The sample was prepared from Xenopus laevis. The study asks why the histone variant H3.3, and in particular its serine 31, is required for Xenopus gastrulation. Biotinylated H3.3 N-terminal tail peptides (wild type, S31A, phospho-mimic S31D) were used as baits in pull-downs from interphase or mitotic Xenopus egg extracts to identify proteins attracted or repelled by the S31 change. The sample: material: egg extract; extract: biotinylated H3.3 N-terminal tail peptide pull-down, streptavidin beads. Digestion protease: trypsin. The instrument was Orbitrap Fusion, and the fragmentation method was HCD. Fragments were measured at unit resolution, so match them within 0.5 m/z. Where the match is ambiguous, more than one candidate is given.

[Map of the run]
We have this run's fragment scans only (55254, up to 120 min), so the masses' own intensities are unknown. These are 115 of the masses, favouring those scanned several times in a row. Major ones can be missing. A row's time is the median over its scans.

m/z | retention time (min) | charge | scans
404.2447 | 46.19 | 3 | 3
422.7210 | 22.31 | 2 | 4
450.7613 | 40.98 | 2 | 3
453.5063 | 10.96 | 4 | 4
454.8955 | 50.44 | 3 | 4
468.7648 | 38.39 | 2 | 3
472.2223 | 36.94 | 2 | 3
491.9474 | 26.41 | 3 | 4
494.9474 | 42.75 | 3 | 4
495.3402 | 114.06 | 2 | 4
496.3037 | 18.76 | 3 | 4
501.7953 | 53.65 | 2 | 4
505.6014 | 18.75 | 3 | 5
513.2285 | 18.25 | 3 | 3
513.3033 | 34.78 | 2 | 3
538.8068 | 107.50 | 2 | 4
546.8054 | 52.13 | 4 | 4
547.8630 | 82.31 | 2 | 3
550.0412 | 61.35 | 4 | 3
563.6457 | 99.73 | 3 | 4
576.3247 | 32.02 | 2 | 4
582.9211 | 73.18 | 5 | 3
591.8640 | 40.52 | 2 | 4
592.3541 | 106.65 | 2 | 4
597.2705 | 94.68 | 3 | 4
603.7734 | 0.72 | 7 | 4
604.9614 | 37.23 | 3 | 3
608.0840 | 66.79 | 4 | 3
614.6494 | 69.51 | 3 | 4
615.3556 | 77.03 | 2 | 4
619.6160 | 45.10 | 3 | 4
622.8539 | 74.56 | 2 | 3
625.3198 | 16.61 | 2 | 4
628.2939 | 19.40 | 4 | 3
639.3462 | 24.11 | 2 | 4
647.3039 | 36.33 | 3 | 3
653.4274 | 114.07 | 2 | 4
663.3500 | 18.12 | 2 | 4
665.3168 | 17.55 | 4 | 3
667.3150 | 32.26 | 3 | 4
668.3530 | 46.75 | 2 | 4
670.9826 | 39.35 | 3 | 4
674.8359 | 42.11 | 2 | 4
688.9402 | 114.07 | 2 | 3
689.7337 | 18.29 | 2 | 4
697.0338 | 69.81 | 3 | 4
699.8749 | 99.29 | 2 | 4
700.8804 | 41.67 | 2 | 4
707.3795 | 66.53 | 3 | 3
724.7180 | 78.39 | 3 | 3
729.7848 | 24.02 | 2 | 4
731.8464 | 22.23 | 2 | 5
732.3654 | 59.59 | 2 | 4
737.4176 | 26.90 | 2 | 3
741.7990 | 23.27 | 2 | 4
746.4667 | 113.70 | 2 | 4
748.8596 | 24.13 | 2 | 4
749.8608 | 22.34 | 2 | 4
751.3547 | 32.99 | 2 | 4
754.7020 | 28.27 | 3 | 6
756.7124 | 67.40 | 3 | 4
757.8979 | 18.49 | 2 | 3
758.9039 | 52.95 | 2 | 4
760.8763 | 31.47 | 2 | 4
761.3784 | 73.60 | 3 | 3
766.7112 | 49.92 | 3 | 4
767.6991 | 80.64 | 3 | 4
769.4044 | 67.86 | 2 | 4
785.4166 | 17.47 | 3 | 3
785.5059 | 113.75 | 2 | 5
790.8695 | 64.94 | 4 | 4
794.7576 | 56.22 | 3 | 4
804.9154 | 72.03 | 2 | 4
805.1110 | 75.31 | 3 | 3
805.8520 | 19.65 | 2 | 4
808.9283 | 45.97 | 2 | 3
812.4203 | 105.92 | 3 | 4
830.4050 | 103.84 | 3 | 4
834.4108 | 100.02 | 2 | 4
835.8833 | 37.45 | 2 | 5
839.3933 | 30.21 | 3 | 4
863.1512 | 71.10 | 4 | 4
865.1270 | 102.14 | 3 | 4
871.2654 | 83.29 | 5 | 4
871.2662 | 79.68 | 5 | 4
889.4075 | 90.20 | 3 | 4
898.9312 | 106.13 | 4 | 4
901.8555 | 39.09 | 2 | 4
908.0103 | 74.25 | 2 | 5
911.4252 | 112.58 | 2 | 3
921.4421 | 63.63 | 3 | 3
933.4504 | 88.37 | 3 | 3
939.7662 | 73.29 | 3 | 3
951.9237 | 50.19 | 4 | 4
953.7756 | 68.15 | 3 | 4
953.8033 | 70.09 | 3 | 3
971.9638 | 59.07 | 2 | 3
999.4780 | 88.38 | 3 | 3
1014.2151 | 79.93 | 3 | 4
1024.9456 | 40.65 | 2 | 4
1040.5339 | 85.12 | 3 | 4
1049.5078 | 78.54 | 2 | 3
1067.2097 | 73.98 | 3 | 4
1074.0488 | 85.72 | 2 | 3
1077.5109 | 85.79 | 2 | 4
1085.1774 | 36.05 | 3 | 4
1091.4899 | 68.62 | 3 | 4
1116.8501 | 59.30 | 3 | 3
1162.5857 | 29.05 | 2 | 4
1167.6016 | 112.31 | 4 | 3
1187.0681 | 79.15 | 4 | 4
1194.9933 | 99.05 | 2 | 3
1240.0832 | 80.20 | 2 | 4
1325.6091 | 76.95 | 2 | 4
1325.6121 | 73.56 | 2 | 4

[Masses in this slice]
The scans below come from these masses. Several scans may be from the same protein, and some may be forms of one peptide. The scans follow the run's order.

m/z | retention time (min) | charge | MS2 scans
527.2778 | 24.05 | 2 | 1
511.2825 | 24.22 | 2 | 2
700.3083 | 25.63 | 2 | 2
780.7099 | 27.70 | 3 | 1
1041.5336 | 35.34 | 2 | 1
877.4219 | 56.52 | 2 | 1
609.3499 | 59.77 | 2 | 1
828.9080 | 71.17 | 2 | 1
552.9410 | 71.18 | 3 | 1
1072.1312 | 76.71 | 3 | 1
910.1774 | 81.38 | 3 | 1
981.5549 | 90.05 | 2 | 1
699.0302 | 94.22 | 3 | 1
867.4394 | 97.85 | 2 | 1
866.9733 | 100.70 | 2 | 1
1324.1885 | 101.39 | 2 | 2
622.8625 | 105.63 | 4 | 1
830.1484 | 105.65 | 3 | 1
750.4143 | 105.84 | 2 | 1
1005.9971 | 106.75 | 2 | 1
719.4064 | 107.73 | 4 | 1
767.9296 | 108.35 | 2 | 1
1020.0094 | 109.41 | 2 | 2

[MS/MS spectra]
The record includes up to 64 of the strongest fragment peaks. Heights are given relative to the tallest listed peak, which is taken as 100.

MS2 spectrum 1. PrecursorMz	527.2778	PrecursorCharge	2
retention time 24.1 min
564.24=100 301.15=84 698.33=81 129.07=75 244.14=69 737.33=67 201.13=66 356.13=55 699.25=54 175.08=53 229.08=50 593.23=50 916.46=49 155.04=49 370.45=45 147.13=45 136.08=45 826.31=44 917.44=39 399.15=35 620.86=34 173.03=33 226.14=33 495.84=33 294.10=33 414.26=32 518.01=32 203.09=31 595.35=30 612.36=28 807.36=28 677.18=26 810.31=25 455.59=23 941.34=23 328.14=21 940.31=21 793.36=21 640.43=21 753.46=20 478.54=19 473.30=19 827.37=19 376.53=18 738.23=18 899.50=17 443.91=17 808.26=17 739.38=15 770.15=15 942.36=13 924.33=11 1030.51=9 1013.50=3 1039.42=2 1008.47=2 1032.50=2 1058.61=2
Sequence: HW[Dioxidation]GGGILGPK
How sure: very likely, 90%
Protein: 60S ribosomal protein L7a (XELAEV_18041589mg, A0A974C2F2)
Peak assignments: y1-H2O at 129.07, y1 at 147.13, y2-H2O at 226.14, y2 at 244.14, y3 at 301.15, a2 at 328.14, b2 at 356.13, y4 at 414.26, precursor-H2O++ at 518.01, y8 at 698.33, b7 at 753.46, b8 at 810.31, y9-NH3 at 899.50, y9 at 916.46

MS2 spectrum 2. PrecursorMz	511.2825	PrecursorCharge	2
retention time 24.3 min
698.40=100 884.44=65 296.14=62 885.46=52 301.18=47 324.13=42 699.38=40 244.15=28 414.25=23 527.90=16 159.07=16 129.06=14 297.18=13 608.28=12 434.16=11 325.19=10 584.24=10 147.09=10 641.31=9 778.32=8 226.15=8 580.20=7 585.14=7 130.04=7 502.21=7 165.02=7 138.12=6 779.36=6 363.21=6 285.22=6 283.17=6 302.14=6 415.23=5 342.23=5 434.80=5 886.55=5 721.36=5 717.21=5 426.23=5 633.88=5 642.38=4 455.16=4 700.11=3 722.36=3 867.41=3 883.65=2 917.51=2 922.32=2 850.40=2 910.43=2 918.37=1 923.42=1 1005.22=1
Relative to scan 1, this peptide measures about 31.99 Da lighter. Recurring here: scan 1's y1, y2, y3, y4 and y8. Moved by the same mass: scan 1's b2 to 324.13, b7 to 721.36, b8 to 778.32, y9 to 884.44.
Sequence: HWGGGILGPK
How sure: near certain, 99%
Protein: 60S ribosomal protein L7a (XELAEV_18041589mg, A0A974C2F2)
Peak assignments: y1-H2O at 129.06, y1 at 147.09, imm. W at 159.07, y2-H2O at 226.15, y2 at 244.15, y3-H2O at 283.17, a2 at 296.14, y3 at 301.18, b2 at 324.13, b3-H2O at 363.21, y4 at 414.25, y4 M+1 at 415.23, precursor-H2O++ at 502.21, y6 at 584.24, b6 at 608.28, y7 at 641.31, y7 M+1 at 642.38, y8 at 698.40, y8 M+1 at 699.38, b7 at 721.36, b8 at 778.32, y9-NH3 at 867.41, y9 at 884.44

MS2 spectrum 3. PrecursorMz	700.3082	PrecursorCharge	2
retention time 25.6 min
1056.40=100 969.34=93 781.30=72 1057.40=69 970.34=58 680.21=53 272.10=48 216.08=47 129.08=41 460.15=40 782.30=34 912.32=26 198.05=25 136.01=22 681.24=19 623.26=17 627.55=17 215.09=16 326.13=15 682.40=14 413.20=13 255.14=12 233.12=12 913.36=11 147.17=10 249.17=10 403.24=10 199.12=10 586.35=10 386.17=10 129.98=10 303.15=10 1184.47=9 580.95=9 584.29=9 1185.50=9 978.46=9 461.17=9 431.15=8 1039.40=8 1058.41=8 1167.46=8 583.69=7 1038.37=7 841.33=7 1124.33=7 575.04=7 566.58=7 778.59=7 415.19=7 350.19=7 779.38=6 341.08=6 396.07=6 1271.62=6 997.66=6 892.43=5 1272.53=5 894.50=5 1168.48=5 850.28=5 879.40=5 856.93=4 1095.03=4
Sequence: GASQSGMTGYGMPR
How sure: near certain, 99%
Protein: Transgelin (tagln2.L, A0A1L8FCQ5)
Peak assignments: b2 at 129.08, imm. Y at 136.01, b3-H2O at 198.05, b3 at 216.08, y2-NH3 at 255.14, y2 at 272.10, b4-H2O at 326.13, y3-NH3 at 386.17, y3 at 403.24, b5-H2O at 413.20, b5 at 431.15, y4 at 460.15, y4 M+1 at 461.17, y11-H2O++ at 583.69, y5 at 623.26, y6 at 680.21, y6 M+1 at 681.24, y7 at 781.30, y7 M+1 at 782.30, y8 at 912.32, y8 M+1 at 913.36, y9 at 969.34, y9 M+1 at 970.34, y10-H2O at 1038.37, y10-NH3 at 1039.40, y10 at 1056.40, y10 M+1 at 1057.40, y11-NH3 at 1167.46, y11-NH3 M+1 at 1168.48, y11 at 1184.47, y12 at 1271.62, y12 M+1 at 1272.53

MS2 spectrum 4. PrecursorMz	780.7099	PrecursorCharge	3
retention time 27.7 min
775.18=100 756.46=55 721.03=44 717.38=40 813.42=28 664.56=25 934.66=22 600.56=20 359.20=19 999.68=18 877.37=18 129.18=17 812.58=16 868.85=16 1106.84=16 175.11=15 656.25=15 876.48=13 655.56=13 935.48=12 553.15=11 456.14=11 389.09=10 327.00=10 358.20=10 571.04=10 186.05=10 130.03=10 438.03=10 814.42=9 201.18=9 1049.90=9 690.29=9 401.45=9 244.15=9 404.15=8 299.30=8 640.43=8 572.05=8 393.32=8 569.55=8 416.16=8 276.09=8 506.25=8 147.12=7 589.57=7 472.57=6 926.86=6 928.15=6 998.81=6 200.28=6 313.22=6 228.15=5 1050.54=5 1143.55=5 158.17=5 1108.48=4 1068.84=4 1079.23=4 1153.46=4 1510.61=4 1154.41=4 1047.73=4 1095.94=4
Sequence: QGGTEDQLAIQGPEDNTARPSR
How sure: near certain, 99%
Protein: Uncharacterized protein LOC495425 isoform X1 (mlf2.S, A0A8J0T501)
Peak assignments: y1 at 175.11, b2 at 186.05, y2-H2O at 244.15, b4-NH3 at 327.00, y3 at 359.20, y7++ at 401.45, b5-NH3 at 456.14, y11++ at 600.56, y12-H2O++ at 655.56, y12++ at 664.56, y13++ at 721.03, y14++ at 756.46, y15++ at 813.42, y16++ at 877.37, y17++ at 934.66, y18++ at 998.81, y19++ at 1049.90, y21++ at 1106.84

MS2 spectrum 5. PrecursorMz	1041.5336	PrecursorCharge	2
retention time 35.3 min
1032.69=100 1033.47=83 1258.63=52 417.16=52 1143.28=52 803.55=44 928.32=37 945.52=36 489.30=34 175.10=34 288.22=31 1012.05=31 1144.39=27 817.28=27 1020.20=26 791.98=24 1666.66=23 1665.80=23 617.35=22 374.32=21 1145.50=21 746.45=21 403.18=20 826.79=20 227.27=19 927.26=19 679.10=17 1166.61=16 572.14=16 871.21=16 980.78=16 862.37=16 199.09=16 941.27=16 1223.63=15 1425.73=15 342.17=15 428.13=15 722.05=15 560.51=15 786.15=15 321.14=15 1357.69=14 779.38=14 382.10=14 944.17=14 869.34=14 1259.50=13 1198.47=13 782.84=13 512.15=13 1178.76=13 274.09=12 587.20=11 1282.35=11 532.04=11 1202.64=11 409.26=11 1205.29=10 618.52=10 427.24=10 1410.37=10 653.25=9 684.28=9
Sequence: LVEAVKTNYNDRFDEIR
How sure: near certain, 99%
Protein: 60S ribosomal protein L7a (XELAEV_18041589mg, A0A974C2F2)
Peak assignments: y1 at 175.10, y2 at 288.22, b3 at 342.17, y3 at 417.16, b5 at 512.15, y4 at 532.04, y5 at 679.10, y11++ at 722.05, y12++ at 786.15, y14++ at 871.21, precursor-H2O++ at 1032.69, b14 at 1665.80, b14 M+1 at 1666.66

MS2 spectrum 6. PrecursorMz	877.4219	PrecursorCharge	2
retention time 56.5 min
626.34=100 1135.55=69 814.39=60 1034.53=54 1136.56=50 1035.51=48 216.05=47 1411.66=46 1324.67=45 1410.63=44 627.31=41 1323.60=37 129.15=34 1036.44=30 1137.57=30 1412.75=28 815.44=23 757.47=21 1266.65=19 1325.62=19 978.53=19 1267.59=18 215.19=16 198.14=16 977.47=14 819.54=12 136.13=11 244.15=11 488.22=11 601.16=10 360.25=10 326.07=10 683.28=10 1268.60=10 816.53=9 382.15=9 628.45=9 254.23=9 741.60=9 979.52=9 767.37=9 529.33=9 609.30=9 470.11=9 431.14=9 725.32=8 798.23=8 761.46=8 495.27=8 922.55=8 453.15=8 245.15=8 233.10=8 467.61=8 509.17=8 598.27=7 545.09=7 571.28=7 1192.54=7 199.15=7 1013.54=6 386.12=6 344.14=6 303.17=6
Compared with scan 3, the neutral mass is about 354.23 Da heavier. The peaks in common include scan 3's b2, b3 and b5. Shifted by that mass: scan 3's y2 to 626.34 (y5 here), y3 to 757.47 (y6 here), y4 to 814.39 (y7 here), y5 to 977.47 (y8 here), y6 to 1034.53 (y9 here).
Sequence: GASQSGMTGYGMPRQIL
How sure: near certain, 99%
Protein: Transgelin (tagln2.L, A0A1L8FCQ5)
Peak assignments: b2 at 129.15, imm. Y at 136.13, b3-H2O at 198.14, b3 at 216.05, y2 at 245.15, b4-H2O at 326.07, b4 at 344.14, b5 at 431.14, b6-H2O at 470.11, b6 at 488.22, y4 at 529.33, b7-H2O at 601.16, y5-NH3 at 609.30, y5 at 626.34, y5 M+1 at 627.31, y6 at 757.47, y7 at 814.39, y7 M+1 at 815.44, y8 at 977.47, y9 at 1034.53, y10 at 1135.55, y10 M+1 at 1136.56, y11 at 1266.65, y11 M+1 at 1267.59, y12 at 1323.60, y13 at 1410.63, y13 M+1 at 1411.66

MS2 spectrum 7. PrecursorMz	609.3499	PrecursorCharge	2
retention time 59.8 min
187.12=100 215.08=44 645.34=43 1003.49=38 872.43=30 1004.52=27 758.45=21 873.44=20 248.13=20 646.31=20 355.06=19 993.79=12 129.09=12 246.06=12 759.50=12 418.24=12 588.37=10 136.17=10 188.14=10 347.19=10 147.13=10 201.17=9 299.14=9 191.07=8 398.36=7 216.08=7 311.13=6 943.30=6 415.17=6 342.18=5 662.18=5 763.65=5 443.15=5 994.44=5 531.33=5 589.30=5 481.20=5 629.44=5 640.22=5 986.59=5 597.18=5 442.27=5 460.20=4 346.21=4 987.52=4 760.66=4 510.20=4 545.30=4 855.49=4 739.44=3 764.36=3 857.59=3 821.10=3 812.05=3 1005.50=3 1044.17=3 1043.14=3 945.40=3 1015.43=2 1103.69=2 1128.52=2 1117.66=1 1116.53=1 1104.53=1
Sequence: TLMNLGGIAVTK
How sure: near certain, 99%
Protein: Transgelin (tagln2.L, A0A1L8FCQ5)
Peak assignments: y1-H2O at 129.09, y1 at 147.13, a2 at 187.12, b2 at 215.08, y2 at 248.13, b3 at 346.21, y3 at 347.19, y4 at 418.24, b4-H2O at 442.27, b4-NH3 at 443.15, b4 at 460.20, y5 at 531.33, a5 at 545.30, y6 at 588.37, y6 M+1 at 589.30, y7 at 645.34, y7 M+1 at 646.31, y8 at 758.45, y8 M+1 at 759.50, y9-NH3 at 855.49, y9 at 872.43, y9 M+1 at 873.44, y10-NH3 at 986.59, y10 at 1003.49, y10 M+1 at 1004.52

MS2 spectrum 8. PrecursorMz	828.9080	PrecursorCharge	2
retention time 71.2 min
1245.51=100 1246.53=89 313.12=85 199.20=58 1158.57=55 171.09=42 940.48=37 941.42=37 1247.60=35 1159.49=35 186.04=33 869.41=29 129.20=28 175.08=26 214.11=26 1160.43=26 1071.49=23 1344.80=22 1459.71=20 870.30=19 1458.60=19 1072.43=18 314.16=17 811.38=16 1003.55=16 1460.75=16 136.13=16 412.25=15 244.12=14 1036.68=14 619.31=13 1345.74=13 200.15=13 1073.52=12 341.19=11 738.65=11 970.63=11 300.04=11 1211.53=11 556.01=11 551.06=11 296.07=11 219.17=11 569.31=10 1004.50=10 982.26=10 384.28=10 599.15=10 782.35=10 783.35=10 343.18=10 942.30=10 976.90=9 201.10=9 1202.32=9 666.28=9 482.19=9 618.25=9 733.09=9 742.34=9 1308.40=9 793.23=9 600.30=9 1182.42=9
Sequence: VVNVSSMASYMALER
How sure: near certain, 99%
Protein: carbonyl reductase (NADPH) (cbr1.3.L, A0A1L8HCP8)
Peak assignments: imm. Y at 136.13, a2 at 171.09, y1 at 175.08, b2 at 199.20, b3-NH3 at 296.07, b3 at 313.12, a4 at 384.28, b4 at 412.25, b5-NH3 at 482.19, b6-NH3 at 569.31, y5 at 619.31, y6 at 782.35, y7 at 869.41, y7 M+1 at 870.30, y8 at 940.48, y9 at 1071.49, y9 M+1 at 1072.43, y10 at 1158.57, y10 M+1 at 1159.49, y11 at 1245.51, y11 M+1 at 1246.53, y13 at 1458.60, y13 M+1 at 1459.71

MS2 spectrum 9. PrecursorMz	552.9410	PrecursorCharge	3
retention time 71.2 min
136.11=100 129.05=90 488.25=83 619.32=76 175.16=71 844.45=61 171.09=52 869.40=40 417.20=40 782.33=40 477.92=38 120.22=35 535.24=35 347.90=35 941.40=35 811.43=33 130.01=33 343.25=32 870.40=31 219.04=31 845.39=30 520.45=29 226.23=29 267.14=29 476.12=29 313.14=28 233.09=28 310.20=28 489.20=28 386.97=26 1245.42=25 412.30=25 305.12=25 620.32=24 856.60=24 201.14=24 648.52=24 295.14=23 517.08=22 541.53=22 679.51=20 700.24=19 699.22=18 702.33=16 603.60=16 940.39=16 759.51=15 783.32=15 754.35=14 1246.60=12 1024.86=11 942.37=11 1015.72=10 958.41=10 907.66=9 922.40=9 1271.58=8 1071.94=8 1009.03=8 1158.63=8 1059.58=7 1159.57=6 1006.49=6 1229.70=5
The same neutral mass as scan 8, in a different charge state and at about the same time. The peaks in common include that scan's b4, y1, y5, y6, y7, y8, y10 and y11.
Sequence: VVNVSSMASYMALER
How sure: near certain, 99%
Protein: carbonyl reductase (NADPH) (cbr1.3.L, A0A1L8HCP8)
Peak assignments: imm. Y at 136.11, a2 at 171.09, y1 at 175.16, b3-H2O at 295.14, y5++ at 310.20, b3 at 313.14, b4 at 412.30, y3 at 417.20, y4 at 488.25, y4 M+1 at 489.20, y5 at 619.32, y5 M+1 at 620.32, y6 at 782.33, y6 M+1 at 783.32, y7 at 869.40, y8-H2O at 922.40, y8 at 940.39, y10 at 1158.63, y10 M+1 at 1159.57, y11 at 1245.42, y11 M+1 at 1246.60

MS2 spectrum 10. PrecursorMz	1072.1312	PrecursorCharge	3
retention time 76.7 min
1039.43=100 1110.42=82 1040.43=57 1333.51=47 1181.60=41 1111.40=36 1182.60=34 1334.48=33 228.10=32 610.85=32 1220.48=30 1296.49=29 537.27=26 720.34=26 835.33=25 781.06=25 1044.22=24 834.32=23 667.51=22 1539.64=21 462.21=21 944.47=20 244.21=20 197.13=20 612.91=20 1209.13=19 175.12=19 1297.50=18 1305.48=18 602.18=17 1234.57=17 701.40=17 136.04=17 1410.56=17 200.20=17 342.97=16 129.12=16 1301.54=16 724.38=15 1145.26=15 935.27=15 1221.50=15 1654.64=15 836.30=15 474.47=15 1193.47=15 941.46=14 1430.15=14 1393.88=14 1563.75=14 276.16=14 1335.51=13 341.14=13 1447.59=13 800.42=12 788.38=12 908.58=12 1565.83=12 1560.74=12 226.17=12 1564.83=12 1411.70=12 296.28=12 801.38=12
Sequence: TGDQEERQEFINLDENDAAGFDEEWTR
How sure: near certain, 99%
Protein: Uncharacterized protein LOC495425 isoform X1 (mlf2.S, A0A8J0T501)
Peak assignments: y1 at 175.12, y2 at 276.16, y4++ at 296.28, y3 at 462.21, b9++ at 537.27, b10++ at 610.85, b11++ at 667.51, y5 at 720.34, b12++ at 724.38, b13++ at 781.06, y6 at 835.33, y6 M+1 at 836.30, y16++ at 941.46, b8 at 944.47, y8 at 1039.43, y8 M+1 at 1040.43, y9 at 1110.42, y9 M+1 at 1111.40, y10 at 1181.60, y10 M+1 at 1182.60, b10 at 1220.48, b10 M+1 at 1221.50, y11 at 1296.49, y11 M+1 at 1297.50, b11 at 1333.51, b11 M+1 at 1334.48, y12 at 1410.56, y12 M+1 at 1411.70, b12 at 1447.59, y13 at 1539.64, b13 at 1560.74, y14 at 1654.64

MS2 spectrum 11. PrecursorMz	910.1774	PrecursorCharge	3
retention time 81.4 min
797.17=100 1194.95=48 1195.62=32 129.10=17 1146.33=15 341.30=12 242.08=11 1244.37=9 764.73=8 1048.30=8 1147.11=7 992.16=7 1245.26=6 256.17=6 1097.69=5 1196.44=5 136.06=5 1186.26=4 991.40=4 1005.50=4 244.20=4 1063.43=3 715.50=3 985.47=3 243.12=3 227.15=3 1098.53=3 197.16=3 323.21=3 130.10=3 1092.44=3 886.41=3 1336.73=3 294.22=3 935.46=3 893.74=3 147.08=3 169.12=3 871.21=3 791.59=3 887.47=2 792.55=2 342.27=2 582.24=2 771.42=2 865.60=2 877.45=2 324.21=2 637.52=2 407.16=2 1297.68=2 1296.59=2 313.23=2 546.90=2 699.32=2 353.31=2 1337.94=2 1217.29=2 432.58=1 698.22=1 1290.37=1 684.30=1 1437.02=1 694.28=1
Sequence: LKVPPAINQFTQALDRQTATQLFK
How sure: very likely, 90%
Protein: 60S ribosomal protein L7a (XELAEV_18041589mg, A0A974C2F2)
Peak assignments: y1-H2O at 129.10, y1 at 147.08, b2 at 242.08, y2 at 294.22, b3-H2O at 323.21, b3 at 341.30, y20+++ at 764.73, y21+++ at 797.17, y17++ at 1005.50, y9 at 1092.44, y20++ at 1146.33, y21++ at 1194.95, y22++ at 1244.37

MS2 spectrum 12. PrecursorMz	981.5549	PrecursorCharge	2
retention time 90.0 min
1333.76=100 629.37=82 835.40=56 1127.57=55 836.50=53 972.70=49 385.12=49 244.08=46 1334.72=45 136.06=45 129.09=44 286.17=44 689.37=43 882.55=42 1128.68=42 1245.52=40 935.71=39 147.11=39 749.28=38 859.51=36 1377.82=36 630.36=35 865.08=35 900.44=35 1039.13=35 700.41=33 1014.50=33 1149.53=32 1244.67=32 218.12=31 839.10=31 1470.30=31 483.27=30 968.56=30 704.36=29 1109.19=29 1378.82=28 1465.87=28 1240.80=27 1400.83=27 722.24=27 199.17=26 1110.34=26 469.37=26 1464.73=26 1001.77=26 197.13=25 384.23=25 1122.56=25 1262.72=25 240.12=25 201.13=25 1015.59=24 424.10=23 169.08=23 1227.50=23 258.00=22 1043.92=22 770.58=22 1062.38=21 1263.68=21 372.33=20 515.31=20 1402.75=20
Sequence: DGIVLSHLINSLAPNSIAK
How sure: near certain, 99%
Protein: Transgelin (tagln2.L, A0A1L8FCQ5)
Peak assignments: y1-H2O at 129.09, y1 at 147.11, y2-NH3 at 201.13, y2 at 218.12, a3 at 258.00, b3 at 286.17, b4 at 385.12, y5-NH3 at 515.31, y6 at 629.37, y6 M+1 at 630.36, y13++ at 689.37, y7 at 700.41, b7-H2O at 704.36, b7 at 722.24, b8 at 835.40, y16++ at 839.10, y9 at 900.44, precursor-H2O++ at 972.70, y10 at 1014.50, y10 M+1 at 1015.59, y11 at 1127.57, y11 M+1 at 1128.68, b11 at 1149.53, y12 at 1240.80, b12-H2O at 1244.67, b12 at 1262.72, b12 M+1 at 1263.68, b13 at 1333.76, b13 M+1 at 1334.72, y13 at 1377.82, y13 M+1 at 1378.82, y14 at 1464.73, y14 M+1 at 1465.87

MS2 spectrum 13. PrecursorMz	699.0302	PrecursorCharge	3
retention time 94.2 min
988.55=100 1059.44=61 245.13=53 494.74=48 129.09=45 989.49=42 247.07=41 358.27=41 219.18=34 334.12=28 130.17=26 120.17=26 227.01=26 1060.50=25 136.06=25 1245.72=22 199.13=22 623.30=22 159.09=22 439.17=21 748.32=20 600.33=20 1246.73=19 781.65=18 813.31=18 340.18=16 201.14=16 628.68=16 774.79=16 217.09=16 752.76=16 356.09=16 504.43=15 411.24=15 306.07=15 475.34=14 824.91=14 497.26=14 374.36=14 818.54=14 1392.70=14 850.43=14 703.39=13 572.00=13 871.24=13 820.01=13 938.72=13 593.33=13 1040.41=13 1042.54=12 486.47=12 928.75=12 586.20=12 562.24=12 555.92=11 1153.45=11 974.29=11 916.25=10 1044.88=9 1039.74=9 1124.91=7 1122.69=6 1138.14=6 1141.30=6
Sequence: EDLVFVFWAPEEASLKSK
How sure: near certain, 99%
Protein: Cofilin-1-A (cfl1-a, P45695) (or a close relative)
Peak assignments: imm. F at 120.17, y1-H2O at 129.09, imm. W at 159.09, a2 at 217.09, b2-H2O at 227.01, b2 at 245.13, b3-H2O at 340.18, b3 at 358.27, b4-H2O at 439.17, y4 at 475.34, y9++ at 494.74, y11++ at 623.30, b6 at 703.39, y14++ at 820.01, b7 at 850.43, y9 at 988.55, y9 M+1 at 989.49, y10-NH3 at 1042.54, y10 at 1059.44, y10 M+1 at 1060.50, y11 at 1245.72, y11 M+1 at 1246.73, y12 at 1392.70

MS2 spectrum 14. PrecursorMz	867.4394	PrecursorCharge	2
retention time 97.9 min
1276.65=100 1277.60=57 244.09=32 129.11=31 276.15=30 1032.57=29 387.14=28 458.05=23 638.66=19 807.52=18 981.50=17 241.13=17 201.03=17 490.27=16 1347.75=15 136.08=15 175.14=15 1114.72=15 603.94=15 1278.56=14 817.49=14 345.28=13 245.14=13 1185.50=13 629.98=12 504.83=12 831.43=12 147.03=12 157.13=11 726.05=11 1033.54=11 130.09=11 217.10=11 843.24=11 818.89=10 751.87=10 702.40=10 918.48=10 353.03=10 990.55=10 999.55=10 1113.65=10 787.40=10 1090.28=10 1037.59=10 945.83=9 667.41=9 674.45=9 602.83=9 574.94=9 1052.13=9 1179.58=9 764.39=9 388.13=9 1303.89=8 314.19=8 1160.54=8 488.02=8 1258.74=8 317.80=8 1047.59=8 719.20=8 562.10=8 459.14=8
Sequence: [Acetyl]-TDQAPFNTDVITLTR
How sure: near certain, 99%
Protein: Fructose-1,6-bisphosphatase 1 (fbp1.L, Q7SZA0)
Peak assignments: y1-H2O at 157.13, y1 at 175.14, b2-H2O at 241.13, y2 at 276.15, b3 at 387.14, b3 M+1 at 388.13, b4 at 458.05, b4 M+1 at 459.14, y4 at 490.27, y12++ or a6 at 674.45, y6 or b6 at 702.40, y7 at 817.49, y8 at 918.48, y9 at 1032.57, y9 M+1 at 1033.54, y10 at 1179.58, y11 at 1276.65, y11 M+1 at 1277.60, y12 at 1347.75

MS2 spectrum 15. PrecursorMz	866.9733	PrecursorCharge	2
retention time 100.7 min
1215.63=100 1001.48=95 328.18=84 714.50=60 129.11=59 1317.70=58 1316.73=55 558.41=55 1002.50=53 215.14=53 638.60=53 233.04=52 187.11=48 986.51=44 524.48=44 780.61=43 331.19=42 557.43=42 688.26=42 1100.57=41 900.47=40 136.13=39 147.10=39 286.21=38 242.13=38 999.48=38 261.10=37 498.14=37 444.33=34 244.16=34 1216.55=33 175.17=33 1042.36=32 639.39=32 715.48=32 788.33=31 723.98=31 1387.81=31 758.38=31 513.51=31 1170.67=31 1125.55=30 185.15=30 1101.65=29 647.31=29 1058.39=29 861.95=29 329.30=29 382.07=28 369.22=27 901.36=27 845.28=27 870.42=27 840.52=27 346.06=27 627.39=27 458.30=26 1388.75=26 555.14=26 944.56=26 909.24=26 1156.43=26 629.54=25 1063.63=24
Sequence: MTLATDVTLDDLILAK
How sure: near certain, 99%
Protein: 26S proteasome regulatory subunit 4 (XELAEV_18039531mg, A0A974C7R6)
Peak assignments: y1-H2O at 129.11, y1 at 147.10, b2-H2O at 215.14, b2 at 233.04, b3-H2O at 328.18, y3 at 331.19, b3 at 346.06, y4 at 444.33, y5 at 557.43, y8 at 900.47, y8 M+1 at 901.36, y9 at 1001.48, y9 M+1 at 1002.50, y10 at 1100.57, y10 M+1 at 1101.65, y11 at 1215.63, y11 M+1 at 1216.55, y12 at 1316.73, y13 at 1387.81, y13 M+1 at 1388.75

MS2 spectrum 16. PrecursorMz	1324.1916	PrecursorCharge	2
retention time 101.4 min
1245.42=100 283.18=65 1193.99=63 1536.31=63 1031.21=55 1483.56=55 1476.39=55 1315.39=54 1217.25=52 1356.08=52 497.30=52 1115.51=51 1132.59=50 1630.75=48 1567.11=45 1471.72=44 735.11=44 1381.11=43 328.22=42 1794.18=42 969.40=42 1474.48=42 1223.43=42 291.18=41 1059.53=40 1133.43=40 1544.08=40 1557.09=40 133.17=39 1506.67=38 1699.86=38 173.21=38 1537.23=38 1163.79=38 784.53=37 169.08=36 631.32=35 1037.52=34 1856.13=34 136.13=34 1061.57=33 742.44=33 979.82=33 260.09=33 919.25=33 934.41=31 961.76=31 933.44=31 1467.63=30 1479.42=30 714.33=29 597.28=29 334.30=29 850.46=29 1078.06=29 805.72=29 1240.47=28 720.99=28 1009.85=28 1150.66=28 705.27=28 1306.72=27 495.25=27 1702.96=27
Sequence: MTLATDVTLDDLILAKDDLSGADIK
How sure: very likely, 90%
Protein: 26S proteasome regulatory subunit 4 (XELAEV_18039531mg, A0A974C7R6)
Peak assignments: y2 at 260.09, b7-H2O at 714.33, y9 at 933.44, y10 or b10 at 1061.57, y11 at 1132.59, y11 M+1 at 1133.43, y12 at 1245.42, precursor-H2O++ at 1315.39, y14 at 1471.72

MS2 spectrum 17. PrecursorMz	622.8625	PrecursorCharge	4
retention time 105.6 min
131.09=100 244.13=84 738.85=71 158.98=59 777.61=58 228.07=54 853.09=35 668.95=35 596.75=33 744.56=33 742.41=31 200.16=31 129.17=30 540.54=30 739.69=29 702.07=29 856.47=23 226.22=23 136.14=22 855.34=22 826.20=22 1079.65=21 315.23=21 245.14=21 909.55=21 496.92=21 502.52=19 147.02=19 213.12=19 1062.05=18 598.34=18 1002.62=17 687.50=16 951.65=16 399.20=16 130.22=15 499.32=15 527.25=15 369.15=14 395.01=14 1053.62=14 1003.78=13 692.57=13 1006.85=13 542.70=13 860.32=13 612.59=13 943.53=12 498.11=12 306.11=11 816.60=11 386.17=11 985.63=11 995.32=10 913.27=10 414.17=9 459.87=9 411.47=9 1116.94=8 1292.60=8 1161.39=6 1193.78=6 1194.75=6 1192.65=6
Sequence: SAVQVWLKDGIVLSHLINSLAPK
How sure: near certain, 99%
Protein: a variant or close relative of Transgelin (tagln2.L, A0A1L8FCQ5)
Peak assignments: y1-H2O at 129.17, a2 at 131.09, y1 at 147.02, y2-H2O at 226.22, y2 at 244.13, y3 at 315.23, b4-NH3 at 369.15, b4 at 386.17, y9++ at 496.92, y10++ at 540.54, b10++ at 542.70, y11++ at 596.75, y18+++ at 668.95, y19+++ at 702.07, y7 at 742.41, y20+++ at 744.56, y21+++ at 777.61, y16++ at 853.09, y8 at 855.34, y17++ at 909.55, y18++ at 1002.62, y10 at 1079.65, y11 at 1192.65

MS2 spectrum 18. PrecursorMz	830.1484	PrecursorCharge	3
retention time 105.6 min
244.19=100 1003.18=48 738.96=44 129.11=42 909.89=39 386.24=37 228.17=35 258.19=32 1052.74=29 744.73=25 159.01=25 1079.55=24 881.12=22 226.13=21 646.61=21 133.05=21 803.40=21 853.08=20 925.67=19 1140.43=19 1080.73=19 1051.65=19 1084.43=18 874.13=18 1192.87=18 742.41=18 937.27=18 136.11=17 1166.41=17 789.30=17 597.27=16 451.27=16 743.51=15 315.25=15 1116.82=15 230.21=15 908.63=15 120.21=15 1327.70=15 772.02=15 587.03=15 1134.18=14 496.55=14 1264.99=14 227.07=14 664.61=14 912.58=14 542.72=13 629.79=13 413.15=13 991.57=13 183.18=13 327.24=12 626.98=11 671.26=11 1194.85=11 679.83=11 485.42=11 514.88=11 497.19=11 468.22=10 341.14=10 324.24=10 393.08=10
The same neutral mass as scan 17, in a different charge state and at about the same time. The peaks in common include that scan's b10++, y2, y3, y7, y10, y16++, y17++ and y20+++.
Sequence: SAVQVWLKDGIVLSHLINSLAPK
How sure: near certain, 99%
Protein: a variant or close relative of Transgelin (tagln2.L, A0A1L8FCQ5)
Peak assignments: y1-H2O at 129.11, y2-H2O at 226.13, a3 at 230.21, y2 at 244.19, b3 at 258.19, y3 at 315.25, b4 at 386.24, b5-NH3 at 468.22, b5 at 485.42, b10++ at 542.72, y11++ at 597.27, y12++ at 646.61, b6 at 671.26, y7 at 742.41, y20+++ at 744.73, y15++ at 789.30, y16++ at 853.08, b16++ at 874.13, y17++ at 909.89, b8 at 912.58, y10 at 1079.55, y10 M+1 at 1080.73, b10 at 1084.43

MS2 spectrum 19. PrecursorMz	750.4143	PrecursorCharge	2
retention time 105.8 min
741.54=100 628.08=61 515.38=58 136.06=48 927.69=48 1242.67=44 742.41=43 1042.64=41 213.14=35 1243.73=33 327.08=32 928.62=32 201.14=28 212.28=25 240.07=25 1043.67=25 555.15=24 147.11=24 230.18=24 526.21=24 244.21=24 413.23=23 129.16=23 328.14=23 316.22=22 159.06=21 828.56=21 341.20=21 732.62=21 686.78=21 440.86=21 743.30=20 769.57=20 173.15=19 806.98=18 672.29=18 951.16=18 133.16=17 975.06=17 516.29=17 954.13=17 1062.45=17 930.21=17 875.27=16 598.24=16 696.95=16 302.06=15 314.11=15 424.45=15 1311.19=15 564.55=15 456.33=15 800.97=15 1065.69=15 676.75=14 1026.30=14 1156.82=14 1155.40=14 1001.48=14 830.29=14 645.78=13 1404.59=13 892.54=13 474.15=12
Sequence: QESIDWLLGLAVR
How sure: near certain, 99%
Protein: RNA transcription, translation and transport factor protein (rtraf, Q63ZS0)
Peak assignments: imm. W at 159.06, a2 at 230.18, b2-H2O at 240.07, b3-H2O or y3-H2O at 327.08, y5 at 515.38, y5 M+1 at 516.29, b5-H2O at 555.15, y6 at 628.08, y8 at 927.69, y8 M+1 at 928.62, y9 at 1042.64, y9 M+1 at 1043.67, y11 at 1242.67, y11 M+1 at 1243.73

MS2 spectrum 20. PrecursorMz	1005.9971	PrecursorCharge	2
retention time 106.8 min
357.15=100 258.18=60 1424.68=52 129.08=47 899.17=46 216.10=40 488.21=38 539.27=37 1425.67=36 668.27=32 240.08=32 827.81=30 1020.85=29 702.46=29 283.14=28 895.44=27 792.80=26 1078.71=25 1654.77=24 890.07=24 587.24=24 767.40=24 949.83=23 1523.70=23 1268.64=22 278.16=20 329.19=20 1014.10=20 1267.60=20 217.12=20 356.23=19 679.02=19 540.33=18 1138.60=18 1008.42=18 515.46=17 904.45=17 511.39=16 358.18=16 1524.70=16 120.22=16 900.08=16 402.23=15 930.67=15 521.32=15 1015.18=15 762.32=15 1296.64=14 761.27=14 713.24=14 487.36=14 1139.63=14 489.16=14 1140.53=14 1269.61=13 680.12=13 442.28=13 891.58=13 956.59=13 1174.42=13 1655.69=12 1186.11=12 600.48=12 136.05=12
Sequence: [Acetyl]-ASGVMVSDDVIKVFNEMK
How sure: near certain, 99%
Protein: Cofilin-1-A (cfl1-a, P45695)
Peak assignments: y1-H2O at 129.08, b3-H2O at 240.08, b3 at 258.18, y2 at 278.16, a4 at 329.19, b4 at 357.15, b4 M+1 at 358.18, b5 at 488.21, b5 M+1 at 489.16, y4 at 521.32, b6 at 587.24, y5 at 668.27, a8 at 761.27, y13++ at 762.32, y6 at 767.40, y14++ at 827.81, y7 at 895.44, b9 at 904.45, y8 at 1008.42, y12 at 1424.68, y12 M+1 at 1425.67, y13 at 1523.70, y13 M+1 at 1524.70, y14 at 1654.77, y14 M+1 at 1655.69

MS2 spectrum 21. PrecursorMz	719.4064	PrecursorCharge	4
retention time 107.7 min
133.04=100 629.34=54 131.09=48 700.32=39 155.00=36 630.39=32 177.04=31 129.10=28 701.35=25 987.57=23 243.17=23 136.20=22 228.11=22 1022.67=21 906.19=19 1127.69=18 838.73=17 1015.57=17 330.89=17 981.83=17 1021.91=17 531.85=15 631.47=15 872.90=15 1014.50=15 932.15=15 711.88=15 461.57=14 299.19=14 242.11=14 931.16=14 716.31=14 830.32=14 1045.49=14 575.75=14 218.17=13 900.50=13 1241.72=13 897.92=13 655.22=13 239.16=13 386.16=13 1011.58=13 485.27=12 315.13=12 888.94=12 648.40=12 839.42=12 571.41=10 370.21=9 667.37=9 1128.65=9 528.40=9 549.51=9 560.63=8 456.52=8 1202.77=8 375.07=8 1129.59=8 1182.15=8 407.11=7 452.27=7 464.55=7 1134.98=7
Relative to scan 12, the neutral mass is about 912.50 Da heavier. Recurring here: scan 12's y2, y6, y7, y9 and y16++.
Sequence: SAVQVWLKDGIVLSHLIN[Deamidated]SLAPNSIAK
How sure: likely, 80%
Protein: Transgelin (tagln2.L, A0A1L8FCQ5), if the peptide is right
Peak assignments: y1-H2O at 129.10, a2 at 131.09, y2 at 218.17, y6++ at 315.13, b4 at 386.16, y8++ at 407.11, b5 at 485.27, y6 at 629.34, y19+++ at 655.22, y7 at 700.32, y16++ at 839.42, y9 at 900.50, y10 at 1015.57, b19-H2O++ at 1022.67, y12 at 1241.72

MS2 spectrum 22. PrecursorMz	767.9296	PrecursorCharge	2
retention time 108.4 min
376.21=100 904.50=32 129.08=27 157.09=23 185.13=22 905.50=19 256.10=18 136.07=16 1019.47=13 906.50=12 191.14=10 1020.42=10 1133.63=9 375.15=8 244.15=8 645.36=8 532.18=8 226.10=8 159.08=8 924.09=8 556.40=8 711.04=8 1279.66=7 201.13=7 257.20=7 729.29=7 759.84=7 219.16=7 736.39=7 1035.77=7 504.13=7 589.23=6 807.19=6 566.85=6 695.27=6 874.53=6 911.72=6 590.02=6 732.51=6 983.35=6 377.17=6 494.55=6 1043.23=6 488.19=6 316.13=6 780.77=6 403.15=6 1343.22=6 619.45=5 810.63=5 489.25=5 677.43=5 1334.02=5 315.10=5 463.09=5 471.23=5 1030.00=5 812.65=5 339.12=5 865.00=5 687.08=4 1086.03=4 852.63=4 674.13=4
Sequence: AIAFLDPAFSELLK
How sure: near certain, 99%
Protein: E3 ubiquitin-protein ligase (dtx3l.L, A0A1L8EV76)
Peak assignments: y1-H2O at 129.08, a2 at 157.09, b2 at 185.13, b3 at 256.10, a4 at 375.15, b4 at 403.15, y10++ at 566.85, y5 at 589.23, y13++ at 732.51, y6 at 736.39, y8 at 904.50, y8 M+1 at 905.50, y9 at 1019.47, y9 M+1 at 1020.42, y11 at 1279.66

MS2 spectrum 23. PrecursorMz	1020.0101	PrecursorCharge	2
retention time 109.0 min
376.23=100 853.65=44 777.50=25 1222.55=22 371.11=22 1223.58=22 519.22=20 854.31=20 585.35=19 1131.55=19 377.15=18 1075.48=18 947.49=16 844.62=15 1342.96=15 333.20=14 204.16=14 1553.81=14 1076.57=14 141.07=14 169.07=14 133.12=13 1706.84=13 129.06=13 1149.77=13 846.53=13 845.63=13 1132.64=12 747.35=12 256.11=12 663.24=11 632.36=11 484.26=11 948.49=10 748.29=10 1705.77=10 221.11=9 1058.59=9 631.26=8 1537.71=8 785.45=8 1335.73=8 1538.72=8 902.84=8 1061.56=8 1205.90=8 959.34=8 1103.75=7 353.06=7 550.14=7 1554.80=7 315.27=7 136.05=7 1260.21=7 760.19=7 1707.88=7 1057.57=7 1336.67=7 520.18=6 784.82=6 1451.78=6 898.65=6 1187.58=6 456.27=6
Sequence: YGIPASDLFQTVDLWEGK
How sure: near certain, 99%
Protein: Transgelin (tagln2.L, A0A1L8FCQ5)
Peak assignments: y1-H2O at 129.06, y2 at 204.16, b2 at 221.11, y3-H2O at 315.27, y3 at 333.20, b5-H2O at 484.26, y4 at 519.22, y4 M+1 at 520.18, y5 at 632.36, y6 at 747.35, y15-H2O++ at 844.62, y7 at 846.53, y15++ at 853.65, y8 at 947.49, y8 M+1 at 948.49, y9-H2O at 1057.57, y9-NH3 at 1058.59, y9 or b10-NH3 at 1075.48, y10 at 1222.55, y11 at 1335.73, y11 M+1 at 1336.67, y13 at 1537.71, y13 M+1 at 1538.72, y15 at 1705.77, b15 at 1706.84, b15 M+1 at 1707.88

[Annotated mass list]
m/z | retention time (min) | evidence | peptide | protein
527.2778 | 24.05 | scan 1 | HW[Dioxidation]GGGILGPK | 60S ribosomal protein L7a (A0A974C2F2)
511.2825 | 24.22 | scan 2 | HWGGGILGPK | 60S ribosomal protein L7a (A0A974C2F2)
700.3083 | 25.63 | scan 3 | GASQSGMTGYGMPR | tagln2.L
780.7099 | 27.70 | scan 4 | QGGTEDQLAIQGPEDNTARPSR | mlf2.S
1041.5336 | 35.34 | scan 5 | LVEAVKTNYNDRFDEIR | 60S ribosomal protein L7a (A0A974C2F2)
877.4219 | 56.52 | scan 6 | GASQSGMTGYGMPRQIL | tagln2.L
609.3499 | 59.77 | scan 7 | TLMNLGGIAVTK | tagln2.L
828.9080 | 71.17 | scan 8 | VVNVSSMASYMALER | cbr1.3.L
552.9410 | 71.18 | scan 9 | VVNVSSMASYMALER | cbr1.3.L
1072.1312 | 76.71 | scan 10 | TGDQEERQEFINLDENDAAGFDEEWTR | mlf2.S
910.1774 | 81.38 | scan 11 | LKVPPAINQFTQALDRQTATQLFK | 60S ribosomal protein L7a (A0A974C2F2)
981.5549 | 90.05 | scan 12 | DGIVLSHLINSLAPNSIAK | tagln2.L
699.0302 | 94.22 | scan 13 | EDLVFVFWAPEEASLKSK | cfl1-a (or a close relative)
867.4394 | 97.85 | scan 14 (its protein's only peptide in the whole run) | [Acetyl]-TDQAPFNTDVITLTR | fbp1.L (rests on one peptide)
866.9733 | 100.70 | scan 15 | MTLATDVTLDDLILAK | 26S proteasome regulatory subunit 4 (A0A974C7R6)
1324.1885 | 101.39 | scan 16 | MTLATDVTLDDLILAKDDLSGADIK | 26S proteasome regulatory subunit 4 (A0A974C7R6)
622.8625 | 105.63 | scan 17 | SAVQVWLKDGIVLSHLINSLAPK | a variant or close relative of tagln2.L
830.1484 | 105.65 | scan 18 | SAVQVWLKDGIVLSHLINSLAPK | a variant or close relative of tagln2.L
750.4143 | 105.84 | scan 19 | QESIDWLLGLAVR | rtraf
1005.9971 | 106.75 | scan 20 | [Acetyl]-ASGVMVSDDVIKVFNEMK | cfl1-a
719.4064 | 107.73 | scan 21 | SAVQVWLKDGIVLSHLIN[Deamidated]SLAPNSIAK (uncertain) | tagln2.L, if the peptide is right
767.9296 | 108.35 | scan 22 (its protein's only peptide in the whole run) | AIAFLDPAFSELLK | dtx3l.L (rests on one peptide)
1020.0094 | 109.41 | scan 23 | YGIPASDLFQTVDLWEGK | tagln2.L

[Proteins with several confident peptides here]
- Scans 1, 2, 5 and 11: 3 peptides of 60S ribosomal protein L7a (XELAEV_18041589mg, A0A974C2F2). These scans cover residues 101-124, 245-261 and 263-272 of its 293 residues.
- Scans 3, 6, 7, 12, 17, 18 and 23: 6 peptides of Transgelin (tagln2.L, A0A1L8FCQ5) or of its close relatives. Scan 21 may belong here too.
- Scans 4 and 10: 2 peptides of Uncharacterized protein LOC495425 isoform X1 (mlf2.S, A0A8J0T501). These scans cover residues 197-223 and 239-260 of its 264 residues.
- Scans 13 and 20: 2 peptides of Cofilin-1-A (cfl1-a, P45695). These scans cover residues 2-19 and 97-114 of its 168 residues. 1 of the peptides could also come from a close relative.
- Scans 15 and 16: 2 peptides of 26S proteasome regulatory subunit 4 (XELAEV_18039531mg, A0A974C7R6). These scans cover residues 372-396 of its 440 residues.